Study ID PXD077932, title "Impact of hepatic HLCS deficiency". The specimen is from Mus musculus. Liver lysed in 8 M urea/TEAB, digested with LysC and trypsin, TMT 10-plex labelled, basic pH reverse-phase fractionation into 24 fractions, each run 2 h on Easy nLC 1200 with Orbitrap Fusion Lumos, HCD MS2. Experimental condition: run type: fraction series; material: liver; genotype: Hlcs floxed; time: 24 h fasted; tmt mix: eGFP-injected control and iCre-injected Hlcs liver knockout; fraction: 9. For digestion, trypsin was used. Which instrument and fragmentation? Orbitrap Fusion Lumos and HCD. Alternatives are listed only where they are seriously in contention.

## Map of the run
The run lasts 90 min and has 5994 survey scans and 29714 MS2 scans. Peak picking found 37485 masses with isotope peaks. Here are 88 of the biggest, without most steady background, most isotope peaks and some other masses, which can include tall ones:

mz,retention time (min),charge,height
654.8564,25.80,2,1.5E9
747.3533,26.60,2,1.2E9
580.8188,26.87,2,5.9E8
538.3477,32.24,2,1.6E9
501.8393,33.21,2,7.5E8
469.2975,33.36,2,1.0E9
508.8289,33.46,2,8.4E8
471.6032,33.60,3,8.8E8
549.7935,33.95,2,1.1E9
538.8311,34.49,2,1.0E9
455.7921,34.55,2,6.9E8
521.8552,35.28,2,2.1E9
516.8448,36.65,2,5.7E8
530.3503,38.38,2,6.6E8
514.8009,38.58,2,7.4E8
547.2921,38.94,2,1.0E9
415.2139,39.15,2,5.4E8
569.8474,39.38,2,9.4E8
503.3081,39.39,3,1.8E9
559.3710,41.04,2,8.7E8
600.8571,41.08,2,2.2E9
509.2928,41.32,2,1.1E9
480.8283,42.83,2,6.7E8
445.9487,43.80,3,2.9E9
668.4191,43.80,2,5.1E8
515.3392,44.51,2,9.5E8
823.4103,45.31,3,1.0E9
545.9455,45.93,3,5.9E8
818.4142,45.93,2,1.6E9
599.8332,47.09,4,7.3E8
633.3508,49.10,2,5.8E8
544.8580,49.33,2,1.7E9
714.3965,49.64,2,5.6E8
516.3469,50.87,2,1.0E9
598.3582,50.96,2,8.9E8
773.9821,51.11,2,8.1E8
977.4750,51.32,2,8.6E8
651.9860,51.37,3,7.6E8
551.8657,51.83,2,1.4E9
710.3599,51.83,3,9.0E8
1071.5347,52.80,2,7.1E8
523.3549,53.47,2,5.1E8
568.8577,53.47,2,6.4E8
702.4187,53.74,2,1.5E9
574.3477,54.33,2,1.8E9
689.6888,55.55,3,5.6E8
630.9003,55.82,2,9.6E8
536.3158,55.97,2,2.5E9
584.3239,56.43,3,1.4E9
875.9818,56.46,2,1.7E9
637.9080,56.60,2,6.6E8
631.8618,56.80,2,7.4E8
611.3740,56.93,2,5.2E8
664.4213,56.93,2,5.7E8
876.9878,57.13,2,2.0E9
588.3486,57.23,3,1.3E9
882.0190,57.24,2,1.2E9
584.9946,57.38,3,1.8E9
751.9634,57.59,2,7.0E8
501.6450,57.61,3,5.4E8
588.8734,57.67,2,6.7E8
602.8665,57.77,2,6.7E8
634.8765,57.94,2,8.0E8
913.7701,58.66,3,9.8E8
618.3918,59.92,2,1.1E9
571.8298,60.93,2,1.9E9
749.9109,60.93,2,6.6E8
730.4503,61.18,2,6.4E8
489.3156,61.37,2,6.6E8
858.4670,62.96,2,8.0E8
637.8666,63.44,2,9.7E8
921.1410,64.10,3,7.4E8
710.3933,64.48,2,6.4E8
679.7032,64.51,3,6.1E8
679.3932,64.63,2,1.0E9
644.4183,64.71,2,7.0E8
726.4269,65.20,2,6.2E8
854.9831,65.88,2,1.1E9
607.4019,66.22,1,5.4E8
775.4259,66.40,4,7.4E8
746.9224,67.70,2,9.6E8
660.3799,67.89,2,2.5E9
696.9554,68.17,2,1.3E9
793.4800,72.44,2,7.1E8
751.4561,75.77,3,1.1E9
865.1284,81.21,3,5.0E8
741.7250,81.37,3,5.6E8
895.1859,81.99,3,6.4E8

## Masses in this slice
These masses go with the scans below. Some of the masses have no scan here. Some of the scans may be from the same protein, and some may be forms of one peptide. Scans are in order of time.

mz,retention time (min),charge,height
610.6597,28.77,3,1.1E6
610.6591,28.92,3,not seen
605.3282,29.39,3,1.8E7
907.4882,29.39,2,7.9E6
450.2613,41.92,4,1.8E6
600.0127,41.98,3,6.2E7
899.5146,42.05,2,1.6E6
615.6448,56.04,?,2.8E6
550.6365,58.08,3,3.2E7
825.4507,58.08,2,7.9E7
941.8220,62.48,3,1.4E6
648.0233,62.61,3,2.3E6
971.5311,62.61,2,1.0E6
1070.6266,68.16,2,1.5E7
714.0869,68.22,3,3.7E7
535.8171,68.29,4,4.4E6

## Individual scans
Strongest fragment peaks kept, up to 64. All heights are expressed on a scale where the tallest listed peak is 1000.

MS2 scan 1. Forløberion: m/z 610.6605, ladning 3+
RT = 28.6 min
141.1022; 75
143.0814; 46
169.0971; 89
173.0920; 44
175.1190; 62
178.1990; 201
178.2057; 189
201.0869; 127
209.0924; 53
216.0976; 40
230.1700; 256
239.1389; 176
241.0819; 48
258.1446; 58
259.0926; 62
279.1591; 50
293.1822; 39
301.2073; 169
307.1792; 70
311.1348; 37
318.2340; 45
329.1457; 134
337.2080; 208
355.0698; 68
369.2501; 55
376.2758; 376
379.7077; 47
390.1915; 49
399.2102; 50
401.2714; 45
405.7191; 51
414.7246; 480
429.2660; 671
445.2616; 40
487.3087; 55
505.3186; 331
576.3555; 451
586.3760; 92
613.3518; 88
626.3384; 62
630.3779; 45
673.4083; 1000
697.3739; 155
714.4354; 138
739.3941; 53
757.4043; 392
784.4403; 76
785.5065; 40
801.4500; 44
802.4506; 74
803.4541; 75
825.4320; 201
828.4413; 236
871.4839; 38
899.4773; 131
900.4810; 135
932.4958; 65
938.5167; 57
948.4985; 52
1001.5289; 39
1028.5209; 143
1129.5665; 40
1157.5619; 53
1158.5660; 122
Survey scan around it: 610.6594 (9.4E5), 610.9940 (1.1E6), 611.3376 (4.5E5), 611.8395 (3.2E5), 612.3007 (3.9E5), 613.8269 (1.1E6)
Candidate: no confident match

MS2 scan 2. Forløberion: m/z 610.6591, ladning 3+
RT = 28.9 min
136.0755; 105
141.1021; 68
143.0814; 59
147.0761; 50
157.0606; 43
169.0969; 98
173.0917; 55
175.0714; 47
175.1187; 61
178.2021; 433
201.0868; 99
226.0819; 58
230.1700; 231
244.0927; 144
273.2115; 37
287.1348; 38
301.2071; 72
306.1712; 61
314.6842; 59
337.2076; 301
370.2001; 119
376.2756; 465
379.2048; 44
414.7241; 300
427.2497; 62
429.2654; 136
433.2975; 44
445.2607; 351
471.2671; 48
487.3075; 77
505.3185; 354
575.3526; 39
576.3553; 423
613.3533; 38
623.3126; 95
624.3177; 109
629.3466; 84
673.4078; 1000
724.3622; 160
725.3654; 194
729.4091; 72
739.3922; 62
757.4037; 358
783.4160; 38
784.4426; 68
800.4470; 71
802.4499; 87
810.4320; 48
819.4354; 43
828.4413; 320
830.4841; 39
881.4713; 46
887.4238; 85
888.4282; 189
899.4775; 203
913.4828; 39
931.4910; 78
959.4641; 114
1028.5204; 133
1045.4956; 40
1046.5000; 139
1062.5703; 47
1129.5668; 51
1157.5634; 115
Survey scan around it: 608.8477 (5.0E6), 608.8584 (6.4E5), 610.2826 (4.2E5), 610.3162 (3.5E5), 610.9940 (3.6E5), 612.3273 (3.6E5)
Candidate: (+229.16)-AQP(+15.99)SQAAEEPAEK(+229.16) (moderate)
Source protein: Proteasome subunit alpha type-1 (Psma1, Q9R1P4), if the peptide is right
Annotated peaks: 141.1021 int. PA-CO | 143.0814 int. AA | 169.0969 int. PA | 173.0917 int. P(+15.99)S-CO | 201.0868 int. P(+15.99)S | 230.1700 cleaved tag | 273.2115 a1 | 287.1348 int. SQA | 301.2071 b1 | 337.2076 y4(2+) | 376.2756 y1 | 429.2654 b2 | 487.3075 y2-H2O | 505.3185 y2 | 576.3553 y3 | 629.3466 b4 | 673.4078 y4 | 729.4091 a5 | 739.3922 b5-H2O | 757.4037 b5 | 784.4426 y5-H2O | 800.4470 a6 | 802.4499 y5 | 810.4320 b6-H2O | 828.4413 b6 | 881.4713 b7-H2O | 899.4775 b7 | 913.4828 y6-H2O | 931.4910 y6 | 1028.5204 b8 | 1129.5668 a9 | 1157.5634 b9

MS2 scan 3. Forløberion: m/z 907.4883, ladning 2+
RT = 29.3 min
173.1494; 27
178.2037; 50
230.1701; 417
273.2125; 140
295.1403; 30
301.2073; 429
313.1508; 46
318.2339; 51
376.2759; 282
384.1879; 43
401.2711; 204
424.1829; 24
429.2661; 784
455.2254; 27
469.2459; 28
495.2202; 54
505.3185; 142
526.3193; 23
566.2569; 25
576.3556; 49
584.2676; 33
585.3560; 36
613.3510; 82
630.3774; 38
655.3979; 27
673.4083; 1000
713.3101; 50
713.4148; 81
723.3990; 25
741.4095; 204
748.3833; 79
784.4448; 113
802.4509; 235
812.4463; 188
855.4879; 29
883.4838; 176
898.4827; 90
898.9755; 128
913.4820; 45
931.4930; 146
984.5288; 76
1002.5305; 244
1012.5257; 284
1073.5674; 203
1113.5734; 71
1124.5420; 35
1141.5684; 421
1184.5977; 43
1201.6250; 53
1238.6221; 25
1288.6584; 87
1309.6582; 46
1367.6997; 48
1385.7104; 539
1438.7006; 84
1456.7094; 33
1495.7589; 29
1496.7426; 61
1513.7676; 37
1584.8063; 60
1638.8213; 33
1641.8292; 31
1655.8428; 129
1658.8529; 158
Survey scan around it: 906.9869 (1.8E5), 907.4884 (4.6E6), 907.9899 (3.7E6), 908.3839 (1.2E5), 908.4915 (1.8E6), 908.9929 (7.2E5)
Candidate: (+229.16)-AQPSQAAEEPAEK(+229.16) (very high)
Source protein: Proteasome subunit alpha type-1 (Psma1, Q9R1P4)
Annotated peaks: 230.1701 cleaved tag | 273.2125 a1 | 295.1403 int. QPS-H2O | 301.2073 b1 | 313.1508 int. QPS | 376.2759 y1 | 384.1879 int. PSQA | 401.2711 a2 | 429.2661 b2 | 455.2254 int. PSQAA | 505.3185 y2 | 526.3193 b3 | 576.3556 y3 | 584.2676 int. PSQAAE | 585.3560 a4 | 613.3510 b4 | 655.3979 y4-H2O | 673.4083 y4 | 713.4148 a5 | 723.3990 b5-H2O | 741.4095 b5 | 748.3833 y12-H2O(2+) | 784.4448 y5-H2O | 802.4509 y5 | 812.4463 b6 | 855.4879 a7 | 883.4838 b7 | 898.4827 precursor-H2O(2+) | 898.9755 precursor-NH3(2+) | 913.4820 y6-H2O | 931.4930 y6 | 984.5288 y7-H2O | 1002.5305 y7 | 1012.5257 b8 | 1073.5674 y8 | 1113.5734 a9 | 1124.5420 b9-NH3 | 1141.5684 b9 | 1184.5977 y9-NH3 | 1201.6250 y9 | 1238.6221 b10 | 1288.6584 y10 | 1309.6582 b11 | 1367.6997 y11-H2O | 1385.7104 y11 | 1438.7006 b12 | 1495.7589 y12-H2O | 1496.7426 y12-NH3 | 1513.7676 y12

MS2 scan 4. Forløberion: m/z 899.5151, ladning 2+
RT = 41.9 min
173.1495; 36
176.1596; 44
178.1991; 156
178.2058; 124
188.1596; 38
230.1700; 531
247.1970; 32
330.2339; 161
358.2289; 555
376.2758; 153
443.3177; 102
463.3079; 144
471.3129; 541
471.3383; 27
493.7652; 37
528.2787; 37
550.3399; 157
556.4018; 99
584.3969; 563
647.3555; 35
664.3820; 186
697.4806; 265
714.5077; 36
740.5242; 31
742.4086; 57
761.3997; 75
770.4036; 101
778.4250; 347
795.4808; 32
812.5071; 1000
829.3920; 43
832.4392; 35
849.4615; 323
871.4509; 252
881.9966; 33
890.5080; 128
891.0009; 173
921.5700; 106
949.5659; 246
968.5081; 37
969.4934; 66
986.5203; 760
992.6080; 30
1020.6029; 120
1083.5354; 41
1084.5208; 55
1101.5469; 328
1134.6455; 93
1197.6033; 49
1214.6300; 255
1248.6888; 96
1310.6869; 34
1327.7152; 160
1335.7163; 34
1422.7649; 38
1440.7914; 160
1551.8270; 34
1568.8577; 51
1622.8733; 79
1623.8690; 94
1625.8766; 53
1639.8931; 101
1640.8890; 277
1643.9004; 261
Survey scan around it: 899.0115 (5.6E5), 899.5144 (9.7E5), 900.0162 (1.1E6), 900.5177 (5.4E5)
Candidate: (+229.16)-QLLLDHANNSSK(+229.16) (very high)
Source protein: Trifunctional enzyme subunit alpha, mitochondrial (Hadha, Q8BMS1)
Annotated peaks: 230.1700 cleaved tag | 330.2339 a1 | 358.2289 b1 | 376.2758 y1 | 443.3177 a2 | 463.3079 y2 | 471.3129 b2 | 493.7652 y7(2+) | 550.3399 y3 | 556.4018 a3 | 584.3969 b3 | 647.3555 y4-NH3 | 664.3820 y4 | 697.4806 b4 | 761.3997 y5-NH3 | 778.4250 y5 | 795.4808 b5-NH3 | 812.5071 b5 | 832.4392 y6-NH3 | 849.4615 y6 | 890.5080 precursor-H2O(2+) | 891.0009 precursor-NH3(2+) | 921.5700 a6 | 949.5659 b6 | 968.5081 y7-H2O | 969.4934 y7-NH3 | 986.5203 y7 | 992.6080 a7 | 1020.6029 b7 | 1083.5354 y8-H2O | 1084.5208 y8-NH3 | 1101.5469 y8 | 1134.6455 b8 | 1197.6033 y9-NH3 | 1214.6300 y9 | 1248.6888 b9 | 1310.6869 y10-NH3 | 1327.7152 y10 | 1335.7163 b10 | 1422.7649 b11 | 1440.7914 y11

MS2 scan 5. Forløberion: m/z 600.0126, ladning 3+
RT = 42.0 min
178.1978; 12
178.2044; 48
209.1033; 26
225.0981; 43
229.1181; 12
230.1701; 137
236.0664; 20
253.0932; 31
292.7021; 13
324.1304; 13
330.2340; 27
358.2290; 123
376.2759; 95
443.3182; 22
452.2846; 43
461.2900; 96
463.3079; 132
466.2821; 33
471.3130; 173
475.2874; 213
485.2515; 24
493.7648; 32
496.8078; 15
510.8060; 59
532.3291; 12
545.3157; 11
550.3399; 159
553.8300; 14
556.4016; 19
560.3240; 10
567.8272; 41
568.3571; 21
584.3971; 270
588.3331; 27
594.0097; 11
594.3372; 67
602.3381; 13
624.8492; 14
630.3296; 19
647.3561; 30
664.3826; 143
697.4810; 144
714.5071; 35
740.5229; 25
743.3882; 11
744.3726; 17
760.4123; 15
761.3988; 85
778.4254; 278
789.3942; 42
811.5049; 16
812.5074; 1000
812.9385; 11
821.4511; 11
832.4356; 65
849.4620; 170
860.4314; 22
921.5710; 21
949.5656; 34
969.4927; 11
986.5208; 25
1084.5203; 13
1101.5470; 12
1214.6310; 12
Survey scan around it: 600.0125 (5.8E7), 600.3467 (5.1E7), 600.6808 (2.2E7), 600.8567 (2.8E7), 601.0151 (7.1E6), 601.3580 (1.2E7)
The same neutral mass as scan 4, in a different charge state and at about the same time. Shared peaks include scan 4's y3, y4, y5, y6, y7, y7(2+), y8 and y9.
Candidate: (+229.16)-QLLLDHANNSSK(+229.16) (very high)
Source protein: Trifunctional enzyme subunit alpha, mitochondrial (Hadha, Q8BMS1)
Annotated peaks: 209.1033 int. HA | 225.0981 int. DH-CO | 229.1181 int. LD | 230.1701 cleaved tag | 253.0932 int. DH | 324.1304 int. DHA | 330.2340 a1 | 358.2290 b1 | 376.2759 y1 | 443.3182 a2 | 463.3079 y2 | 466.2821 b6-H2O(2+) | 471.3130 b2 | 475.2874 b6(2+) | 485.2515 y7-NH3(2+) | 493.7648 y7(2+) | 510.8060 b7(2+) | 532.3291 y3-H2O | 550.3399 y3 | 556.4016 a3 | 567.8272 b8(2+) | 584.3971 b3 | 594.0097 precursor-H2O(3+) | 594.3372 precursor-NH3(3+) | 624.8492 b9(2+) | 647.3561 y4-NH3 | 664.3826 y4 | 697.4810 b4 | 760.4123 y5-H2O | 761.3988 y5-NH3 | 778.4254 y5 | 812.5074 b5 | 832.4356 y6-NH3 | 849.4620 y6 | 921.5710 a6 | 949.5656 b6 | 969.4927 y7-NH3 | 986.5208 y7 | 1084.5203 y8-NH3 | 1101.5470 y8 | 1214.6310 y9

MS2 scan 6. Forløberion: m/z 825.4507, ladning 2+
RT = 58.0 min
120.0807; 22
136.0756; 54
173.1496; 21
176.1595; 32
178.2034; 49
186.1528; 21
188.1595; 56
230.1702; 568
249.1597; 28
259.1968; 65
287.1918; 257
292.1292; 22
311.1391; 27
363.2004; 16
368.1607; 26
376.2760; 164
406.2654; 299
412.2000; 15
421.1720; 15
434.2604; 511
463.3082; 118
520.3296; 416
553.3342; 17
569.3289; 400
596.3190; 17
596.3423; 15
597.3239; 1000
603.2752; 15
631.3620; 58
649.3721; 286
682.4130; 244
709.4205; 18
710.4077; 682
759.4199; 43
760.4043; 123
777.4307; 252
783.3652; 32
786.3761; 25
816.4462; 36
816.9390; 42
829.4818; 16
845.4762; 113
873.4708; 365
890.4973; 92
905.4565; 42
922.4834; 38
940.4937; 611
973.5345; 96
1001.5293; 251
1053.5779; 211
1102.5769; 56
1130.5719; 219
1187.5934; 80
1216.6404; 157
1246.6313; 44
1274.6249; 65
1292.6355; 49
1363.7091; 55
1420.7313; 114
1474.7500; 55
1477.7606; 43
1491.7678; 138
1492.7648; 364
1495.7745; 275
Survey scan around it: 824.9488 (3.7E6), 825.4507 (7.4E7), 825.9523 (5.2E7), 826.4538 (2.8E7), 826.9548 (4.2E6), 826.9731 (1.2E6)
Candidate: (+229.16)-GFYIYQEGSK(+229.16) (very high)
Source protein: Trifunctional enzyme subunit alpha, mitochondrial (Hadha, Q8BMS1)
Annotated peaks: 120.0807 immonium F | 136.0756 immonium Y | 230.1702 cleaved tag | 259.1968 a1 | 287.1918 b1 | 292.1292 int. YQ | 311.1391 int. FY | 376.2760 y1 | 406.2654 a2 | 421.1720 int. YQE | 434.2604 b2 | 463.3082 y2 | 520.3296 y3 | 569.3289 a3 | 597.3239 b3 | 631.3620 y4-H2O | 649.3721 y4 | 682.4130 a4 | 710.4077 b4 | 759.4199 y5-H2O | 760.4043 y5-NH3 | 777.4307 y5 | 816.4462 precursor-H2O(2+) | 816.9390 precursor-NH3(2+) | 845.4762 a5 | 873.4708 b5 | 922.4834 y6-H2O | 940.4937 y6 | 973.5345 a6 | 1001.5293 b6 | 1053.5779 y7 | 1102.5769 a7 | 1130.5719 b7 | 1187.5934 b8 | 1216.6404 y8 | 1246.6313 a9 | 1274.6249 b9 | 1363.7091 y9

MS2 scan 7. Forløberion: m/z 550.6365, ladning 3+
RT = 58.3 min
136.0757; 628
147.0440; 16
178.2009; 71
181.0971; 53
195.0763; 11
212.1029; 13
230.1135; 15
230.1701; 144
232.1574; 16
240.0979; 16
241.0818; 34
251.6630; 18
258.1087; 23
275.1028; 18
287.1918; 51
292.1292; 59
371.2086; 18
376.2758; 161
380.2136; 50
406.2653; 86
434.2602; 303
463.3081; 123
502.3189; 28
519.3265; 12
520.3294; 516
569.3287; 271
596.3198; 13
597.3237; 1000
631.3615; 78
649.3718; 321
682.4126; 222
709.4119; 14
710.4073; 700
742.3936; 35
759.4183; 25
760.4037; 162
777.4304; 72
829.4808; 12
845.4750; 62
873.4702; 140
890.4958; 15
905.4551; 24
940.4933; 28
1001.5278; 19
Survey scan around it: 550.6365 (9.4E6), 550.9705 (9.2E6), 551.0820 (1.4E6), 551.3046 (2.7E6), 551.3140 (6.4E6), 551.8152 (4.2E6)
Same neutral mass as scan 6, in a different charge state and at about the same time. Shared peaks include that scan's b5, b6, y1, y2, y3, y4, y5 and y6.
Candidate: (+229.16)-GFYIYQEGSK(+229.16) (very high)
Source protein: Trifunctional enzyme subunit alpha, mitochondrial (Hadha, Q8BMS1)
Annotated peaks: 136.0757 immonium Y | 230.1135 int. QE-CO | 230.1701 cleaved tag | 232.1574 y2(2+) | 240.0979 int. QE-H2O | 251.6630 y3-H2O(2+) | 258.1087 int. QE | 287.1918 b1 | 292.1292 int. YQ | 376.2758 y1 | 380.2136 y5-H2O(2+) | 406.2653 a2 | 434.2602 b2 | 463.3081 y2 | 502.3189 y3-H2O | 520.3294 y3 | 569.3287 a3 | 597.3237 b3 | 631.3615 y4-H2O | 649.3718 y4 | 682.4126 a4 | 710.4073 b4 | 759.4183 y5-H2O | 760.4037 y5-NH3 | 777.4304 y5 | 845.4750 a5 | 873.4702 b5 | 940.4933 y6 | 1001.5278 b6

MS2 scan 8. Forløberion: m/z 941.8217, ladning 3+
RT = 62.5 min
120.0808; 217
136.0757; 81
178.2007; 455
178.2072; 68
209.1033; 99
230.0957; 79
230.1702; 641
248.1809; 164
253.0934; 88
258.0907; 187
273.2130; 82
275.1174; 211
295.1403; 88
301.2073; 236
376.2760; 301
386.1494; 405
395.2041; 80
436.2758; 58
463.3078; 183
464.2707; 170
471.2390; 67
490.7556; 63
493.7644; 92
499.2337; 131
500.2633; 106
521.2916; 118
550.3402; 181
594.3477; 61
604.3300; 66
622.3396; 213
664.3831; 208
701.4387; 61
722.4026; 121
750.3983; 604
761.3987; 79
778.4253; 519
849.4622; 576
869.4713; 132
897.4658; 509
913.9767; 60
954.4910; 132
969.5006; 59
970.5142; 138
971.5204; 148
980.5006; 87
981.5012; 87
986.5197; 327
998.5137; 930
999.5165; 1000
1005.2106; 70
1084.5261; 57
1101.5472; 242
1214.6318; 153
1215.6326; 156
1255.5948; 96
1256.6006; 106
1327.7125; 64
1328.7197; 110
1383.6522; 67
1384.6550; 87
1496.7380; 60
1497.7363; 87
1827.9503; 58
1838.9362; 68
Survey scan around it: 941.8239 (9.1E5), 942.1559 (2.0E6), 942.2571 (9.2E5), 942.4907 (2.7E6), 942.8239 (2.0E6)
Compared with scan 5, this peptide measures about 1025.43 Da heavier. Recurring here: that scan's y3, y4, y5, y6, y7, y7(2+), y8 and y9. Shifted by that mass: scan 5's b1 to 1383.6522 (b10 here), b2 to 1496.7380 (b11 here).
Candidate: (+229.16)-AYGTQFTPC(+57.02)QLLLDHANNSSK(+229.16) (very high)
Source protein: Trifunctional enzyme subunit alpha, mitochondrial (Hadha, Q8BMS1)
Annotated peaks: 120.0808 immonium F | 136.0757 immonium Y | 209.1033 int. HA | 230.0957 int. PC(+57.02)-CO | 230.1702 cleaved tag | 253.0934 int. DH | 258.0907 int. PC(+57.02) | 273.2130 a1 | 301.2073 b1 | 376.2760 y1 | 386.1494 int. PC(+57.02)Q | 436.2758 a2 | 463.3078 y2 | 464.2707 b2 | 493.7644 y7(2+) | 499.2337 int. PC(+57.02)QL | 521.2916 b3 | 550.3402 y3 | 594.3477 a4 | 604.3300 b4-H2O | 622.3396 b4 | 664.3831 y4 | 722.4026 a5 | 750.3983 b5 | 761.3987 y5-NH3 | 778.4253 y5 | 849.4622 y6 | 869.4713 a6 | 897.4658 b6 | 969.5006 y7-NH3 | 970.5142 a7 | 971.5204 a7 iso1 | 980.5006 b7-H2O | 981.5012 b7-H2O iso1 | 986.5197 y7 | 998.5137 b7 | 999.5165 b7 iso1 | 1084.5261 y8-NH3 | 1101.5472 y8 | 1214.6318 y9 | 1215.6326 y9 iso1 | 1255.5948 b9 | 1256.6006 b9 iso1 | 1327.7125 y10 | 1383.6522 b10 | 1384.6550 b10 iso1 | 1496.7380 b11 | 1497.7363 b11 iso1

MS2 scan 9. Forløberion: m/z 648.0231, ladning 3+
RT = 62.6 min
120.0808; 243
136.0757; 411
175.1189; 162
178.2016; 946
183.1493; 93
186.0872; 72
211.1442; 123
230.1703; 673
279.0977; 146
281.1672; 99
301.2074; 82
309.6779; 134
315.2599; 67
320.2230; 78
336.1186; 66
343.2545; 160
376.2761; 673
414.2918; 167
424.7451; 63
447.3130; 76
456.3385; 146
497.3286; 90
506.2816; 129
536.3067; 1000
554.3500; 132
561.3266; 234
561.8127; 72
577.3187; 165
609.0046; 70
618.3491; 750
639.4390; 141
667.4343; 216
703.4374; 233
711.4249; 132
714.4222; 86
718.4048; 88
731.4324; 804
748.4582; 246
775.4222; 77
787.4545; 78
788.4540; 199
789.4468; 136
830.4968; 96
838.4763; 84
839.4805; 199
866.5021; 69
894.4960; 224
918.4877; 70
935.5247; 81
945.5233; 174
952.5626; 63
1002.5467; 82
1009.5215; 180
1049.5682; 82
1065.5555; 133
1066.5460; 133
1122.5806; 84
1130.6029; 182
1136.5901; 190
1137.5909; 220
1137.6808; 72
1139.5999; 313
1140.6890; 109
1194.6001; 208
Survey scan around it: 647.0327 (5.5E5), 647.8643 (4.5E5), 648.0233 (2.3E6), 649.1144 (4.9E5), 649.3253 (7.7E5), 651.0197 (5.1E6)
Candidate: (+229.16)-ALM(+15.99)GLYN(+0.98)GQVLC(+57.02)K(+229.16) (very high)
Source protein: Trifunctional enzyme subunit alpha, mitochondrial (Hadha, Q8BMS1)
Annotated peaks: 136.0757 immonium Y | 230.1703 cleaved tag | 301.2074 b1 | 336.1186 int. YN(+0.98)G | 376.2761 y1 | 414.2918 b2 | 497.3286 b3-CH4SO | 536.3067 y2 | 554.3500 b4-CH4SO | 561.3266 b3 | 618.3491 b4 | 667.4343 b5-CH4SO | 703.4374 a5 | 731.4324 b5 | 748.4582 y4 | 830.4968 b6-CH4SO | 866.5021 a6 | 894.4960 b6 | 945.5233 b7-CH4SO | 1002.5467 b8-CH4SO | 1009.5215 b7 | 1066.5460 b8 | 1130.6029 b9-CH4SO | 1194.6001 b9

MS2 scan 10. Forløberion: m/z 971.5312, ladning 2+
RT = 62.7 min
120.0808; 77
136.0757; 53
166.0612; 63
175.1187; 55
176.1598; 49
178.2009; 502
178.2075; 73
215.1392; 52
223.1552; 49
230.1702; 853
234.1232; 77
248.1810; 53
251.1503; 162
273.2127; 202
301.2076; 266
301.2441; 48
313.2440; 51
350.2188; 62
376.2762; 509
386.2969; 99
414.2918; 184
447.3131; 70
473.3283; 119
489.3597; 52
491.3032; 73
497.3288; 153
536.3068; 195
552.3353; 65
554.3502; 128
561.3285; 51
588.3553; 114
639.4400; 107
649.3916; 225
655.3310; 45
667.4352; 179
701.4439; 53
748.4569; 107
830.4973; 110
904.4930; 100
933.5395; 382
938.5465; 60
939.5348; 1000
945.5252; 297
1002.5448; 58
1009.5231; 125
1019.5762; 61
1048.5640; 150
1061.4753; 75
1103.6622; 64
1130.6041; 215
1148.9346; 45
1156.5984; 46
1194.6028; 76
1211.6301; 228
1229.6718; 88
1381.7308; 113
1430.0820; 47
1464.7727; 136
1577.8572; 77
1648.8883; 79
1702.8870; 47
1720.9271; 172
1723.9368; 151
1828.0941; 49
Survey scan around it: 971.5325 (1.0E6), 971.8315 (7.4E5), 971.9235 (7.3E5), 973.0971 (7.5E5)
Same neutral mass as scan 9, in a different charge state and at about the same time. Shared peaks include scan 9's b1, b2, b3, b7, b9, y1, y2 and y4.
Candidate: (+229.16)-ALM(+15.99)GLYN(+0.98)GQVLC(+57.02)K(+229.16) (very high)
Source protein: Trifunctional enzyme subunit alpha, mitochondrial (Hadha, Q8BMS1)
Annotated peaks: 136.0757 immonium Y | 230.1702 cleaved tag | 273.2127 a1 | 301.2076 b1 | 376.2762 y1 | 386.2969 a2 | 414.2918 b2 | 497.3288 b3-CH4SO | 536.3068 y2 | 554.3502 b4-CH4SO | 561.3285 b3 | 649.3916 y3 | 667.4352 b5-CH4SO | 748.4569 y4 | 830.4973 b6-CH4SO | 933.5395 y6 | 939.5348 precursor-CH4SO(2+) | 945.5252 b7-CH4SO | 1002.5448 b8-CH4SO | 1009.5231 b7 | 1048.5640 y7 | 1130.6041 b9-CH4SO | 1194.6028 b9 | 1211.6301 y8 | 1229.6718 b10-CH4SO | 1381.7308 y10 | 1464.7727 y11-CH4SO | 1577.8572 y12-CH4SO

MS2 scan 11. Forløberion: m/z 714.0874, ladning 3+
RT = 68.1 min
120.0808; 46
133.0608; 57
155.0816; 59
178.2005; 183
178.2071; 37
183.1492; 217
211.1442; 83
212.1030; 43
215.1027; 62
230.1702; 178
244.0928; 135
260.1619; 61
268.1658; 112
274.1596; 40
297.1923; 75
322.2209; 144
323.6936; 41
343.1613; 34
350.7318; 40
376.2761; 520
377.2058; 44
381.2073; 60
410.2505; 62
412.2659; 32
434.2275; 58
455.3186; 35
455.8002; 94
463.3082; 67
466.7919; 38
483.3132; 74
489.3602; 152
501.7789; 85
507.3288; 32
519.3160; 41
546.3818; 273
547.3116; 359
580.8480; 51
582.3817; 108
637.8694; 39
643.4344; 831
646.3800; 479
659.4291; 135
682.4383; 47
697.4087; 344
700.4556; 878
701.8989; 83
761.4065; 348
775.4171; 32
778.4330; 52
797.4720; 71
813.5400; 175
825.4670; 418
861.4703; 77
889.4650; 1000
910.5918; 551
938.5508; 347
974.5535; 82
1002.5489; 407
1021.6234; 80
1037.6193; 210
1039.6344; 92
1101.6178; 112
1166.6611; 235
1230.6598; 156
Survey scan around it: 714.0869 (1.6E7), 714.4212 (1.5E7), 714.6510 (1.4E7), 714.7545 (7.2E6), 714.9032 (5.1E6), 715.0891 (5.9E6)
Candidate: (+229.16)-M(+15.99)GLVDQLVEPLGPGIK(+229.16) (very high)
Source protein: Trifunctional enzyme subunit alpha, mitochondrial (Hadha, Q8BMS1)
Annotated peaks: 155.0816 int. GP | 183.1492 int. PL-CO | 211.1442 int. PL | 212.1030 int. GPG | 215.1027 int. VD | 230.1702 cleaved tag | 244.0928 int. DQ | 268.1658 int. PLG | 322.2209 y4(2+) | 343.1613 int. VDQ | 350.7318 y5(2+) | 376.2761 y1 | 377.2058 b1 | 434.2275 b2 | 455.8002 y7(2+) | 483.3132 b3-CH4SO | 489.3602 y2 | 519.3160 a3 | 546.3818 y3 | 547.3116 b3 | 582.3817 b4-CH4SO | 643.4344 y4 | 646.3800 b4 | 697.4087 b5-CH4SO | 700.4556 y5 | 761.4065 b5 | 797.4720 y13(2+) | 813.5400 y6 | 825.4670 b6-CH4SO | 861.4703 a6 | 889.4650 b6 | 910.5918 y7 | 938.5508 b7-CH4SO | 974.5535 a7 | 1002.5489 b7 | 1021.6234 y8-H2O | 1037.6193 b8-CH4SO | 1039.6344 y8 | 1101.6178 b8 | 1166.6611 b9-CH4SO | 1230.6598 b9

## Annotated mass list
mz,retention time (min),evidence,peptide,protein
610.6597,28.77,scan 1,unlabelled,-
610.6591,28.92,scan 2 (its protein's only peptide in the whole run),(+229.16)-AQP(+15.99)SQAAEEPAEK(+229.16) (uncertain),"Psma1, if the peptide is right (rests on one peptide)"
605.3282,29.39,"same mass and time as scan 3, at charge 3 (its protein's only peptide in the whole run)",(+229.16)-AQPSQAAEEPAEK(+229.16),Psma1 (rests on one peptide)
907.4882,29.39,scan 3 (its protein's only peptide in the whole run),(+229.16)-AQPSQAAEEPAEK(+229.16),Psma1 (rests on one peptide)
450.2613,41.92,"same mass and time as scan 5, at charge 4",(+229.16)-QLLLDHANNSSK(+229.16),Hadha
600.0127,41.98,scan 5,(+229.16)-QLLLDHANNSSK(+229.16),Hadha
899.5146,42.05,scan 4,(+229.16)-QLLLDHANNSSK(+229.16),Hadha
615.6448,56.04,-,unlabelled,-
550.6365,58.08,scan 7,(+229.16)-GFYIYQEGSK(+229.16),Hadha
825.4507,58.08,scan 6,(+229.16)-GFYIYQEGSK(+229.16),Hadha
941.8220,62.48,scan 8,(+229.16)-AYGTQFTPC(+57.02)QLLLDHANNSSK(+229.16),Hadha
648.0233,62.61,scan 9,(+229.16)-ALM(+15.99)GLYN(+0.98)GQVLC(+57.02)K(+229.16),Hadha
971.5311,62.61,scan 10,(+229.16)-ALM(+15.99)GLYN(+0.98)GQVLC(+57.02)K(+229.16),Hadha
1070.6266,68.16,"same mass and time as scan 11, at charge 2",(+229.16)-M(+15.99)GLVDQLVEPLGPGIK(+229.16),Hadha
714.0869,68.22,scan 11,(+229.16)-M(+15.99)GLVDQLVEPLGPGIK(+229.16),Hadha
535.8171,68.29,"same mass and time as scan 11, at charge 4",(+229.16)-M(+15.99)GLVDQLVEPLGPGIK(+229.16),Hadha

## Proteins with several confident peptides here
- Scans 4, 5, 6, 7, 8, 9, 10 and 11: 5 peptides of Trifunctional enzyme subunit alpha, mitochondrial (Hadha, Q8BMS1). These scans cover residues 215-230, 338-350, 635-644 and 739-759 of its 763 residues.